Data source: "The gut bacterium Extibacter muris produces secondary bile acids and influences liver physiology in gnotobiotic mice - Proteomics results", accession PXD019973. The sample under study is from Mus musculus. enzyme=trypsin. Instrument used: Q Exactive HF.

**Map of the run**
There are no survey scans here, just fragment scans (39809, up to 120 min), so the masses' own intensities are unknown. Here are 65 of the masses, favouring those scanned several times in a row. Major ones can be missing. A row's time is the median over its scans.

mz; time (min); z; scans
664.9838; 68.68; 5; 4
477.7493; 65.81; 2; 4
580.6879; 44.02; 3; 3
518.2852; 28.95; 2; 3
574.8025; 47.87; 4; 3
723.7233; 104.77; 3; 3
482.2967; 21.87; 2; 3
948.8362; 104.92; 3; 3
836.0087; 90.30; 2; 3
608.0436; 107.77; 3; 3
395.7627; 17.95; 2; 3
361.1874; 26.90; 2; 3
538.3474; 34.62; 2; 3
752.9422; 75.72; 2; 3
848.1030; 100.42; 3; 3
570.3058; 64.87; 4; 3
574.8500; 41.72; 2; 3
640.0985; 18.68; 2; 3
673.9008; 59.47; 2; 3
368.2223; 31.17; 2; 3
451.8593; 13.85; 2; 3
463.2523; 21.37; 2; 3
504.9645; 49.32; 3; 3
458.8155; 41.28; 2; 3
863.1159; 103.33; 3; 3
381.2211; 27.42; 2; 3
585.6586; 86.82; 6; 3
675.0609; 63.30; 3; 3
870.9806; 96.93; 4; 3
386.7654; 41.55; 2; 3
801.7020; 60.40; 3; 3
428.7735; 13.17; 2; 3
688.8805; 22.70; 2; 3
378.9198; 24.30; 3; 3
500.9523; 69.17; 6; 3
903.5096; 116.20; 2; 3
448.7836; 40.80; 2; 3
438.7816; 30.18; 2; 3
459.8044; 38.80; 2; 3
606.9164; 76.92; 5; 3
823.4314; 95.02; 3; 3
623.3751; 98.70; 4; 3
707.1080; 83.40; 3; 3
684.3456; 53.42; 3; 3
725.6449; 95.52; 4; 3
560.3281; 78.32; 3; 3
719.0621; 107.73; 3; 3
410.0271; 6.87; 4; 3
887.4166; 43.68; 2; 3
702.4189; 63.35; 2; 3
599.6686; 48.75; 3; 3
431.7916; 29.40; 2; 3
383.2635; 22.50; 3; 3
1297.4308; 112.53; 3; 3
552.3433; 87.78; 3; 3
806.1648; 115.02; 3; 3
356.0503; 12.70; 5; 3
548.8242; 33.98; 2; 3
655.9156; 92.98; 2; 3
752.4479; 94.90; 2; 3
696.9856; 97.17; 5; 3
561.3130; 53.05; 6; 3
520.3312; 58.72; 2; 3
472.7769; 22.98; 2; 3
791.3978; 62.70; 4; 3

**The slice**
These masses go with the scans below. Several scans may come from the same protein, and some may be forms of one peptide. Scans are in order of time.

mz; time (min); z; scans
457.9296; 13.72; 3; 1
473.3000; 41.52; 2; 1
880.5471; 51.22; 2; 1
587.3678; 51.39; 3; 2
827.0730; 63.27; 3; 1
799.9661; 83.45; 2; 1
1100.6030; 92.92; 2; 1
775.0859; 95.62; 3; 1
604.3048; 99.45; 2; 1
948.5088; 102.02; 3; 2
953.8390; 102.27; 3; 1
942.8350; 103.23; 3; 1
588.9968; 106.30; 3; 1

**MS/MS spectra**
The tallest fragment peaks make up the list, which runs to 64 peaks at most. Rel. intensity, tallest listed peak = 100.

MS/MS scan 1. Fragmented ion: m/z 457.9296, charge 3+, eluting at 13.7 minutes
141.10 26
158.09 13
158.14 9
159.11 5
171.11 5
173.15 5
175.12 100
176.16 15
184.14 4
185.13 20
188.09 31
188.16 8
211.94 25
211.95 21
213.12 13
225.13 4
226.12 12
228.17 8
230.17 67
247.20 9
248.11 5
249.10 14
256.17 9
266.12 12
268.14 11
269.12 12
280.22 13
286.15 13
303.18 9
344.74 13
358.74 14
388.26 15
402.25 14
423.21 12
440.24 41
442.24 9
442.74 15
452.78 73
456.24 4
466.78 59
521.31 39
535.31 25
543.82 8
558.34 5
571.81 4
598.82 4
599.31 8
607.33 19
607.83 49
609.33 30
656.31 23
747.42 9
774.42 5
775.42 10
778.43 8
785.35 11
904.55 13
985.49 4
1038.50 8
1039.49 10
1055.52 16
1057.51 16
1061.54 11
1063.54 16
Annotated peaks:
| m/z | ion |
|---|---|
| 158.09 | y1-NH3 |
| 175.12 | y1 |
| 230.17 | intact tag |
| 286.15 | y2-NH3 |
| 303.18 | y2 |
| 358.74 | b2++ |
| 402.25 | b3++ |
| 423.21 | y3-NH3 |
| 440.24 | y3 |
| 466.78 | b4++ |
| 535.31 | b5++ |
| 656.31 | y5 |
| 785.35 | y6 |
Sequence: [TMT6plex]-K[TMT6plex]ESEHQR
Estimated probability: 99%
Protein: MICOS complex subunit Mic19 (Chchd3, Q9CRB9)

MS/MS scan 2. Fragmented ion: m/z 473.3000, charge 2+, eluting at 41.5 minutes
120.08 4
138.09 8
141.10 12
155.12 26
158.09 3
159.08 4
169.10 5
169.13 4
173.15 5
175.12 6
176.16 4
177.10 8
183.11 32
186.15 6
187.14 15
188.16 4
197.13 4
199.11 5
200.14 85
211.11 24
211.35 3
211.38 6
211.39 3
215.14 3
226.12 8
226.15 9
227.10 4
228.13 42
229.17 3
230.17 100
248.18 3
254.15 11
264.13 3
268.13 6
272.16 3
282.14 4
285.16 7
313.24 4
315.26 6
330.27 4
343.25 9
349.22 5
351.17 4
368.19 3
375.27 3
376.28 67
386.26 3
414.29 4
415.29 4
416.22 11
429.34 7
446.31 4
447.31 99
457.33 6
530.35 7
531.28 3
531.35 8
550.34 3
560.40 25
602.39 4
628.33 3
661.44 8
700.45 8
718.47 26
Annotated peaks:
| m/z | ion |
|---|---|
| 159.08 | GT internal |
| 187.14 | TI-CO internal |
| 197.13 | TI-H2O internal |
| 200.14 | a2 |
| 211.11 | b2-NH3 |
| 215.14 | TI internal |
| 228.13 | b2 |
| 230.17 | intact tag |
| 254.15 | LGT-H2O internal |
| 268.13 | b3-NH3 |
| 272.16 | LGT internal |
| 285.16 | b3 |
| 368.19 | b4-H2O |
| 376.28 | y1 |
| 447.31 | y2 |
| 560.40 | y3 |
| 661.44 | y4 |
| 700.45 | y5-H2O |
| 718.47 | y5 |
Sequence: NLGTIAK[TMT6plex]
Estimated probability: 98%
Protein: Endoplasmin (Hsp90b1, P08113) (or a close relative)

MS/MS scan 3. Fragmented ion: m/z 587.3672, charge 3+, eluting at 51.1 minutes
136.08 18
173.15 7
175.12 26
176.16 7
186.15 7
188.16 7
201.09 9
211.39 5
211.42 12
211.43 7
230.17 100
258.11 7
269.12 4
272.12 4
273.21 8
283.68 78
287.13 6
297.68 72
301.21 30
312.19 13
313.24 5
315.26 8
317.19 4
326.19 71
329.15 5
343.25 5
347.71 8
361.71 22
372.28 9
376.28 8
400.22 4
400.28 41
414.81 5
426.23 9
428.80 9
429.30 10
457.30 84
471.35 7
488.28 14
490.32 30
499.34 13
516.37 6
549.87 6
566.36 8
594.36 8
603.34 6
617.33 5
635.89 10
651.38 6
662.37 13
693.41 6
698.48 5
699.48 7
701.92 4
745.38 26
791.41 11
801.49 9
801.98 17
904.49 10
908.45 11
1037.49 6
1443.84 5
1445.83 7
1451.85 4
Annotated peaks:
| m/z | ion |
|---|---|
| 230.17 | intact tag |
| 273.21 | a1 |
| 301.21 | b1 |
| 372.28 | a2 |
| 376.28 | y1 |
| 400.28 | b2 |
| 428.80 | b4++ |
| 429.30 | b4++ iso1 |
| 471.35 | a3 |
| 490.32 | y2 |
| 499.34 | b3 |
| 549.87 | b6++ |
| 635.89 | b8++ |
| 662.37 | y4 |
| 791.41 | y5 |
| 904.49 | y6 |
Sequence: [TMT6plex]-AVVK[TMT6plex]LEGDNK[TMT6plex]
Estimated probability: 99%
Protein: Fatty acid-binding protein, liver (Fabp1, P12710)
Probably mixed in: [TMT6plex]-IGGHGAEYGAEALER [z=3] - y1 175.12, b3 457.30, y4 488.28, b4 594.36, y5 617.33, b5 651.38, y7 745.38, y8 908.45, y9 1037.49

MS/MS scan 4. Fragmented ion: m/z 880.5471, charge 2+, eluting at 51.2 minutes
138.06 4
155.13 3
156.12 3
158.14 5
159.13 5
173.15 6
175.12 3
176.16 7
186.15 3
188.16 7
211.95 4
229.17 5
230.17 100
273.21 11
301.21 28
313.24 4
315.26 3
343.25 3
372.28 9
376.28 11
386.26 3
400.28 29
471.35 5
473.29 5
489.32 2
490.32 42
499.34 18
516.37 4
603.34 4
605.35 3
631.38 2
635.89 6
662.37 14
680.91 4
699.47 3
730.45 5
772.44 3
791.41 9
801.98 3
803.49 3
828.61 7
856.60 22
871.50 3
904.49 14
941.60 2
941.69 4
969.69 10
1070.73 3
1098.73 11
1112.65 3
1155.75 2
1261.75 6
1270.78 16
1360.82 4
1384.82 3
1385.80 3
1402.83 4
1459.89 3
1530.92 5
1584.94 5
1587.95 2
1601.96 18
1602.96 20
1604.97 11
The same neutral mass as scan 3, in a different charge state and at about the same time. Shared peaks include scan 3's b2, b3, b8++, y1, y2, y4, y5 and y6.
Annotated peaks:
| m/z | ion |
|---|---|
| 230.17 | intact tag |
| 273.21 | a1 |
| 301.21 | b1 |
| 372.28 | a2 |
| 376.28 | y1 |
| 400.28 | b2 |
| 471.35 | a3 |
| 473.29 | y2-NH3 |
| 490.32 | y2 |
| 499.34 | b3 |
| 605.35 | y3 |
| 631.38 | y7++ |
| 635.89 | b8++ |
| 662.37 | y4 |
| 680.91 | y8++ |
| 730.45 | y9++ |
| 791.41 | y5 |
| 828.61 | a4 |
| 856.60 | b4 |
| 904.49 | y6 |
| 941.69 | a5 |
| 969.69 | b5 |
| 1070.73 | a6 |
| 1098.73 | b6 |
| 1155.75 | b7 |
| 1261.75 | y7 |
| 1270.78 | b8 |
| 1360.82 | y8 |
| 1384.82 | b9 |
| 1459.89 | y9 |
Sequence: [TMT6plex]-AVVK[TMT6plex]LEGDNK[TMT6plex]
Estimated probability: 99%
Protein: Fatty acid-binding protein, liver (Fabp1, P12710)

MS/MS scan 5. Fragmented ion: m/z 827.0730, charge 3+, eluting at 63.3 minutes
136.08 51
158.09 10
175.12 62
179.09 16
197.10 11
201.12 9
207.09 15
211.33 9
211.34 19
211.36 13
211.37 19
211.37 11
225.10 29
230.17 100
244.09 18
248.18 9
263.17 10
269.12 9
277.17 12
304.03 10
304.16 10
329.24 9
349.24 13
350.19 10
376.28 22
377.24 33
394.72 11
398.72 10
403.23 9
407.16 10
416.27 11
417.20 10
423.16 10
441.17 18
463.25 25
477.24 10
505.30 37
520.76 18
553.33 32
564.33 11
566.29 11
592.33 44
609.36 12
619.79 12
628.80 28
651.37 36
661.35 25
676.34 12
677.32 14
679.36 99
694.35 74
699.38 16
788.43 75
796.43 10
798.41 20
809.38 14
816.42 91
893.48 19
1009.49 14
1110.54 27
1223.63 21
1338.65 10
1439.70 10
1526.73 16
Annotated peaks:
| m/z | ion |
|---|---|
| 136.08 | Y immonium |
| 158.09 | y1-NH3 |
| 175.12 | y1 |
| 197.10 | SH-CO internal |
| 201.12 | SL internal |
| 207.09 | SH-H2O internal |
| 225.10 | SH internal |
| 230.17 | intact tag |
| 244.09 | DQ internal |
| 304.16 | y2 |
| 349.24 | a1 |
| 377.24 | b1 |
| 403.23 | y3 |
| 407.16 | DQY internal |
| 417.20 | STDI internal |
| 441.17 | HSTD internal |
| 477.24 | b6++ |
| 505.30 | b2 |
| 520.76 | b7++ |
| 564.33 | a3 |
| 566.29 | y4 |
| 592.33 | b3 |
| 619.79 | b9-H2O++ |
| 628.80 | b9++ |
| 651.37 | a4 |
| 661.35 | b4-H2O |
| 676.34 | y5-H2O |
| 677.32 | y5-NH3 |
| 679.36 | b4 |
| 694.35 | y5 |
| 788.43 | a5 |
| 798.41 | b5-H2O |
| 809.38 | y6 |
| 816.42 | b5 |
| 1009.49 | y8 |
| 1110.54 | y9 |
| 1223.63 | y10 |
| 1338.65 | y11 |
| 1439.70 | y12 |
| 1526.73 | y13 |
Sequence: [TMT6plex]-FQSSHHSTDITSLDQYVER
Estimated probability: 99%
Protein: Endoplasmin (Hsp90b1, P08113)

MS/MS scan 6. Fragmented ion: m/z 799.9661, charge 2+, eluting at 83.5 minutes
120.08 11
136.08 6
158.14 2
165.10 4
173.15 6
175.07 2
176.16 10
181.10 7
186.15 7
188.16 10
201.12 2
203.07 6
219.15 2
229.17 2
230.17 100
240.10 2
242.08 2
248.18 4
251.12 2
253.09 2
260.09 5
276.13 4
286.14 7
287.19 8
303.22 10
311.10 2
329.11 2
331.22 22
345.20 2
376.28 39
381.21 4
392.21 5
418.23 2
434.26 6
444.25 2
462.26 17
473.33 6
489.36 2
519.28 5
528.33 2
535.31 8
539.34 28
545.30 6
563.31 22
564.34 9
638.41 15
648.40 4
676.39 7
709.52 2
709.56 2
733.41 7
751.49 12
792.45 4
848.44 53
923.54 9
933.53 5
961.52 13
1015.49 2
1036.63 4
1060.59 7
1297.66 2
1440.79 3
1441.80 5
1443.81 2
Annotated peaks:
| m/z | ion |
|---|---|
| 136.08 | Y immonium |
| 230.17 | intact tag |
| 286.14 | LGD internal |
| 303.22 | a1 |
| 331.22 | b1 |
| 376.28 | y1 |
| 434.26 | a2 |
| 444.25 | b2-H2O |
| 462.26 | b2 |
| 535.31 | a3 |
| 539.34 | y2 |
| 545.30 | b3-H2O |
| 563.31 | b3 |
| 638.41 | y3 |
| 648.40 | a4 |
| 676.39 | b4 |
| 733.41 | b5 |
| 751.49 | y4 |
| 848.44 | b6 |
| 923.54 | y6 |
| 933.53 | a7 |
| 961.52 | b7 |
| 1036.63 | y7 |
| 1060.59 | b8 |
Sequence: [TMT6plex]-TMTLGDIVYK[TMT6plex]
Estimated probability: 99%
Protein: Fatty acid-binding protein, liver (Fabp1, P12710)

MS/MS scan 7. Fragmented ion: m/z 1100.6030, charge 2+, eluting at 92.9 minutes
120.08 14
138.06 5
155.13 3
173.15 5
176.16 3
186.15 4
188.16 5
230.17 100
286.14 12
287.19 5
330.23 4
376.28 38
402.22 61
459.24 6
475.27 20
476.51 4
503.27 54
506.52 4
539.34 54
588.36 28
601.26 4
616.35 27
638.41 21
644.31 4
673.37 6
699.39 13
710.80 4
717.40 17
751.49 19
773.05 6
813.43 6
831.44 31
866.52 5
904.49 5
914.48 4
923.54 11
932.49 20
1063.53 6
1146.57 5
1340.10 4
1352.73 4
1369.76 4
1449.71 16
Compared with scan 6, this peptide measures about 601.27 Da heavier. Recurring here: scan 6's y1, y2, y3, y4 and y6. Moved by the same mass: that scan's b1 to 932.49 (b7 here), b2 to 1063.53 (b8 here), b6 to 1449.71 (b12 here).
Annotated peaks:
| m/z | ion |
|---|---|
| 230.17 | intact tag |
| 286.14 | LGD internal |
| 287.19 | b1 |
| 376.28 | y1 |
| 402.22 | b2 |
| 475.27 | a3 |
| 503.27 | b3 |
| 539.34 | y2 |
| 588.36 | a4 |
| 616.35 | b4 |
| 638.41 | y3 |
| 699.39 | b5-H2O |
| 717.40 | b5 |
| 751.49 | y4 |
| 813.43 | b6-H2O |
| 831.44 | b6 |
| 866.52 | y5 |
| 904.49 | a7 |
| 914.48 | b7-H2O |
| 923.54 | y6 |
| 932.49 | b7 |
| 1063.53 | b8 |
| 1146.57 | b9-H2O |
| 1352.73 | y10-NH3 |
| 1369.76 | y10 |
| 1449.71 | b12 |
Sequence: [TMT6plex]-GDTITNTMTLGDIVYK[TMT6plex]
Estimated probability: 99%
Protein: Fatty acid-binding protein, liver (Fabp1, P12710)

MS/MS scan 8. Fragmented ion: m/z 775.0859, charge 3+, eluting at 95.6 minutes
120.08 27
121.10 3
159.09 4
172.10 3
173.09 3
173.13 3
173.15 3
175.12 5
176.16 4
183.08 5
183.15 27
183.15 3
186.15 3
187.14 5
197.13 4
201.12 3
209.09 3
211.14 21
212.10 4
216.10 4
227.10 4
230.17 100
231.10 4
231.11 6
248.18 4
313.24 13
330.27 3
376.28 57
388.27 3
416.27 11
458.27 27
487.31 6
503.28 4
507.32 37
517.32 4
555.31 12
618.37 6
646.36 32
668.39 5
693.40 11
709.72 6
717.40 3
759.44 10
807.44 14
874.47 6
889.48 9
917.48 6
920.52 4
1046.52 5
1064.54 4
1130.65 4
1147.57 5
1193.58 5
Annotated peaks:
| m/z | ion |
|---|---|
| 120.08 | F immonium |
| 159.09 | W immonium |
| 173.09 | a2 |
| 183.08 | b2-H2O |
| 230.17 | intact tag |
| 376.28 | y1 |
| 507.32 | y2 |
| 693.40 | y3 |
| 717.40 | TEK[TMT6plex]E internal |
| 807.44 | y4 |
| 889.48 | a6 |
| 917.48 | b6 |
| 920.52 | y5 |
| 1064.54 | b7 |
| 1130.65 | y7 |
| 1193.58 | b8 |
Sequence: EATEK[TMT6plex]EFEPLLNWMK[TMT6plex]
Estimated probability: 99%
Protein: Endoplasmin (Hsp90b1, P08113)

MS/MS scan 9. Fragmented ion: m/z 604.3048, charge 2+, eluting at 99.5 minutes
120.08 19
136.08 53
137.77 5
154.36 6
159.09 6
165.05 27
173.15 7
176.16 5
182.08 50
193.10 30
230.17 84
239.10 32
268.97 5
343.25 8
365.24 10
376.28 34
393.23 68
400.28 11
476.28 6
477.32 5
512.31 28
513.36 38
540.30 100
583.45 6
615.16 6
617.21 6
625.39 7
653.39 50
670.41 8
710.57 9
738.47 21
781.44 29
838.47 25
Annotated peaks:
| m/z | ion |
|---|---|
| 120.08 | F immonium |
| 136.08 | Y immonium |
| 182.08 | y1 |
| 230.17 | intact tag |
| 239.10 | y2 |
| 365.24 | a1 |
| 393.23 | b1 |
| 512.31 | a2 |
| 540.30 | b2 |
| 625.39 | a3 |
| 653.39 | b3 |
| 781.44 | b4 |
| 838.47 | b5 |
Sequence: [TMT6plex]-YFLQGMGY
Estimated probability: 99%
Protein: Protein NDRG2 (Ndrg2, Q9QYG0) (or a close relative)

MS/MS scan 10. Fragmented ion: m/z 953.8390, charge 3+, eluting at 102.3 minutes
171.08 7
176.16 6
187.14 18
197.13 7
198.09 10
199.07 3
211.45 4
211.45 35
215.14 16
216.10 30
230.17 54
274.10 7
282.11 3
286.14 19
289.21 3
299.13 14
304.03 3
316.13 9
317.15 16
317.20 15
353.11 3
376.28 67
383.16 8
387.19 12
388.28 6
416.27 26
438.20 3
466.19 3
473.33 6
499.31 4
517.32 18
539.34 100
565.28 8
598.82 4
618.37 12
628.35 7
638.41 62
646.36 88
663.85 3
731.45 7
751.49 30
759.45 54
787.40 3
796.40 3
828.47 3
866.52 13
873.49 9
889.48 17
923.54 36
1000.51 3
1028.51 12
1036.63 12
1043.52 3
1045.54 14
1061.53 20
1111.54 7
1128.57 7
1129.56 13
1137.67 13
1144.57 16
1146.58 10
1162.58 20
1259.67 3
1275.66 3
Against scan 7, the neutral mass is about 659.30 Da heavier. Shared peaks include that scan's y1, y2, y3, y4, y5 and y6.
Annotated peaks:
| m/z | ion |
|---|---|
| 187.14 | TI-CO internal |
| 197.13 | TI-H2O internal |
| 198.09 | TN-H2O internal |
| 215.14 | TI internal |
| 216.10 | TN internal |
| 230.17 | intact tag |
| 274.10 | GDT internal |
| 286.14 | LGD internal |
| 289.21 | a1 |
| 299.13 | TNT-H2O internal |
| 317.15 | TNT internal |
| 317.20 | b1 |
| 376.28 | y1 |
| 387.19 | GDTI internal |
| 388.28 | a2 |
| 416.27 | b2 |
| 499.31 | b3-H2O |
| 517.32 | b3 |
| 539.34 | y2 |
| 618.37 | a4 |
| 628.35 | b4-H2O |
| 638.41 | y3 |
| 646.36 | b4 |
| 731.45 | a5 |
| 751.49 | y4 |
| 759.45 | b5 |
| 866.52 | y5 |
| 873.49 | b6 |
| 923.54 | y6 |
| 1028.51 | b8-NH3 |
| 1036.63 | y7 |
| 1045.54 | b8 |
| 1128.57 | b9-H2O |
| 1129.56 | b9-NH3 |
| 1137.67 | y8 |
| 1146.58 | b9 |
| 1259.67 | b10 |
Sequence: [TMT6plex]-SVTELNGDTITNTM[Oxidation]TLGDIVYK[TMT6plex]
Estimated probability: 99%
Protein: Fatty acid-binding protein, liver (Fabp1, P12710)

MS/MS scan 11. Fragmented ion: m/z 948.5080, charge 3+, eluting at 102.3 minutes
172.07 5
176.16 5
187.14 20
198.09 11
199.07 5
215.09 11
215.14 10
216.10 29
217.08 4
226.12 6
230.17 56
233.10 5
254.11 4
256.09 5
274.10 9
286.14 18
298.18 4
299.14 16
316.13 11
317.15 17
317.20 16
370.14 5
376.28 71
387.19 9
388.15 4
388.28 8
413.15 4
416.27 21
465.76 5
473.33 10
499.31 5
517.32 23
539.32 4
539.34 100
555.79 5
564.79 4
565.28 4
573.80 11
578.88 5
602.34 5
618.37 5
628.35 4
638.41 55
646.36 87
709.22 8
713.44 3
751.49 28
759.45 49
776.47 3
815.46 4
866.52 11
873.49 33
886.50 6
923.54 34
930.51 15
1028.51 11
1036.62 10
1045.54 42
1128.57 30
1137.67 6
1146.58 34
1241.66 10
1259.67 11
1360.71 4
Relative to scan 10, this peptide measures about 15.99 Da lighter. Recurring here: scan 10's y1, y2, y3, y4, y5, y6, y7 and y8.
Annotated peaks:
| m/z | ion |
|---|---|
| 172.07 | NG internal |
| 187.14 | TI-CO internal |
| 198.09 | TN-H2O internal |
| 199.07 | DT-H2O internal |
| 215.09 | TM-H2O internal |
| 215.14 | TI internal |
| 216.10 | TN internal |
| 217.08 | DT internal |
| 230.17 | intact tag |
| 233.10 | TM internal |
| 256.09 | GDT-H2O internal |
| 274.10 | GDT internal |
| 286.14 | LGD internal |
| 299.14 | TNT-H2O internal |
| 317.15 | TNT internal |
| 317.20 | b1 |
| 376.28 | y1 |
| 387.19 | GDTI internal |
| 388.15 | NGDT internal |
| 388.28 | a2 |
| 416.27 | b2 |
| 499.31 | b3-H2O |
| 517.32 | b3 |
| 539.34 | y2 |
| 618.37 | a4 |
| 628.35 | b4-H2O |
| 638.41 | y3 |
| 646.36 | b4 |
| 751.49 | y4 |
| 759.45 | b5 |
| 866.52 | y5 |
| 873.49 | b6 |
| 923.54 | y6 |
| 930.51 | b7 |
| 1028.51 | b8-NH3 |
| 1036.62 | y7 |
| 1045.54 | b8 |
| 1128.57 | b9-H2O |
| 1137.67 | y8 |
| 1146.58 | b9 |
| 1241.66 | b10-H2O |
| 1259.67 | b10 |
| 1360.71 | b11 |
Sequence: [TMT6plex]-SVTELNGDTITNTMTLGDIVYK[TMT6plex]
Estimated probability: 99%
Protein: Fatty acid-binding protein, liver (Fabp1, P12710)

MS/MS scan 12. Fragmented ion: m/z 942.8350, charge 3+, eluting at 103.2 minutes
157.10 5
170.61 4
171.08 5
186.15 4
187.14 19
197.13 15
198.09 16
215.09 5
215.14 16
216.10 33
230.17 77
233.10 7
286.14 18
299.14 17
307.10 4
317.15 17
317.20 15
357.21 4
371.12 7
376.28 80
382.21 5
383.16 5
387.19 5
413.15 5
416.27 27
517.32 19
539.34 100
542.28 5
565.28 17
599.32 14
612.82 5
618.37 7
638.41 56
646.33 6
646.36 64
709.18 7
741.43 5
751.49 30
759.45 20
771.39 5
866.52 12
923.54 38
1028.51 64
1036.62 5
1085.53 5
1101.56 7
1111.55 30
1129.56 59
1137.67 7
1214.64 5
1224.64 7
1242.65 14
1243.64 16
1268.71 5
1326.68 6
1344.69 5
Relative to scan 11, this peptide measures about 17.02 Da lighter. Shared peaks include scan 11's y1, y2, y3, y4, y5, y6, y7 and y8. Shifted by that mass: scan 11's b8 to 1028.51, b9 to 1129.56, b10 to 1242.65.
Annotated peaks:
| m/z | ion |
|---|---|
| 187.14 | TI-CO internal |
| 197.13 | TI-H2O internal |
| 198.09 | TN-H2O internal |
| 215.09 | TM-H2O internal |
| 215.14 | TI internal |
| 216.10 | TN internal |
| 230.17 | intact tag |
| 233.10 | TM internal |
| 286.14 | LGD internal |
| 299.14 | TNT-H2O internal |
| 317.15 | TNT internal |
| 317.20 | b1 |
| 371.12 | N[Ammonia-loss]GDT internal |
| 376.28 | y1 |
| 383.16 | LN[Ammonia-loss]GD internal |
| 387.19 | GDTI internal |
| 416.27 | b2 |
| 517.32 | b3 |
| 539.34 | y2 |
| 618.37 | a4 |
| 638.41 | y3 |
| 646.36 | b4 |
| 741.43 | b5-H2O |
| 751.49 | y4 |
| 759.45 | b5 |
| 866.52 | y5 |
| 923.54 | y6 |
| 1028.51 | b8 |
| 1036.62 | y7 |
| 1101.56 | a9 |
| 1111.55 | b9-H2O |
| 1129.56 | b9 |
| 1137.67 | y8 |
| 1214.64 | a10 |
| 1224.64 | b10-H2O |
| 1242.65 | b10 |
| 1243.64 | b10 iso1 |
| 1268.71 | y9 |
Sequence: [TMT6plex]-SVTELN[Ammonia-loss]GDTITNTMTLGDIVYK[TMT6plex]
Estimated probability: 70%
Protein: Fatty acid-binding protein, liver (Fabp1, P12710), if the peptide is right

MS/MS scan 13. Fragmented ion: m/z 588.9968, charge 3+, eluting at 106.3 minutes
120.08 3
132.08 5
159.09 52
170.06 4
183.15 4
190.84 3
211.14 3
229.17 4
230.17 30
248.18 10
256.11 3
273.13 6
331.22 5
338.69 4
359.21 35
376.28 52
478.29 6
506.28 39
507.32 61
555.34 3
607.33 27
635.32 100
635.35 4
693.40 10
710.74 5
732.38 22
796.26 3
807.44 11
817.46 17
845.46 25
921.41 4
Relative to scan 8, this peptide measures about 558.27 Da lighter. Recurring here: that scan's y1, y2, y3 and y4. Moved by the same mass: that scan's b6 to 359.21 (b1 here), b7 to 506.28 (b2 here), b8 to 635.32 (b3 here).
Annotated peaks:
| m/z | ion |
|---|---|
| 120.08 | F immonium |
| 159.09 | W immonium |
| 183.15 | PL-CO internal |
| 211.14 | PL internal |
| 230.17 | intact tag |
| 331.22 | a1 |
| 338.69 | y3-NH3++ |
| 359.21 | b1 |
| 376.28 | y1 |
| 478.29 | a2 |
| 506.28 | b2 |
| 507.32 | y2 |
| 607.33 | a3 |
| 635.32 | b3 |
| 693.40 | y3 |
| 732.38 | b4 |
| 807.44 | y4 |
| 817.46 | a5 |
| 845.46 | b5 |
Sequence: [TMT6plex]-EFEPLLNWMK[TMT6plex]
Estimated probability: 99%
Protein: Endoplasmin (Hsp90b1, P08113)

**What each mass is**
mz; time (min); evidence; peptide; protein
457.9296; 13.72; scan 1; [TMT6plex]-K[TMT6plex]ESEHQR; Chchd3
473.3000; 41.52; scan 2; NLGTIAK[TMT6plex]; Hsp90b1 (or a close relative)
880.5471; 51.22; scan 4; [TMT6plex]-AVVK[TMT6plex]LEGDNK[TMT6plex]; Fabp1
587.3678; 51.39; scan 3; [TMT6plex]-AVVK[TMT6plex]LEGDNK[TMT6plex]; Fabp1
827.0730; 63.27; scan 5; [TMT6plex]-FQSSHHSTDITSLDQYVER; Hsp90b1
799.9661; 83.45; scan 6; [TMT6plex]-TMTLGDIVYK[TMT6plex]; Fabp1
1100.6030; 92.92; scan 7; [TMT6plex]-GDTITNTMTLGDIVYK[TMT6plex]; Fabp1
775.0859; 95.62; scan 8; EATEK[TMT6plex]EFEPLLNWMK[TMT6plex]; Hsp90b1
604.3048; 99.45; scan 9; [TMT6plex]-YFLQGMGY; Ndrg2 (or a close relative)
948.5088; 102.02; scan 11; [TMT6plex]-SVTELNGDTITNTMTLGDIVYK[TMT6plex]; Fabp1
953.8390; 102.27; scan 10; [TMT6plex]-SVTELNGDTITNTM[Oxidation]TLGDIVYK[TMT6plex]; Fabp1
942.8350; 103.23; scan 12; [TMT6plex]-SVTELN[Ammonia-loss]GDTITNTMTLGDIVYK[TMT6plex] (uncertain); Fabp1, if the peptide is right
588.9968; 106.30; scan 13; [TMT6plex]-EFEPLLNWMK[TMT6plex]; Hsp90b1

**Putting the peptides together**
- Scans 2, 5, 8 and 13: 4 peptides of Endoplasmin (Hsp90b1, P08113). These scans cover residues 162-168, 512-530 and 609-623 of its 802 residues. 1 of the peptides could also come from a close relative.
- Scans 3, 4, 6, 7, 10 and 11: 4 peptides of Fatty acid-binding protein, liver (Fabp1, P12710). These scans cover residues 81-90 and 100-121 of its 127 residues. Scan 12 may belong here too.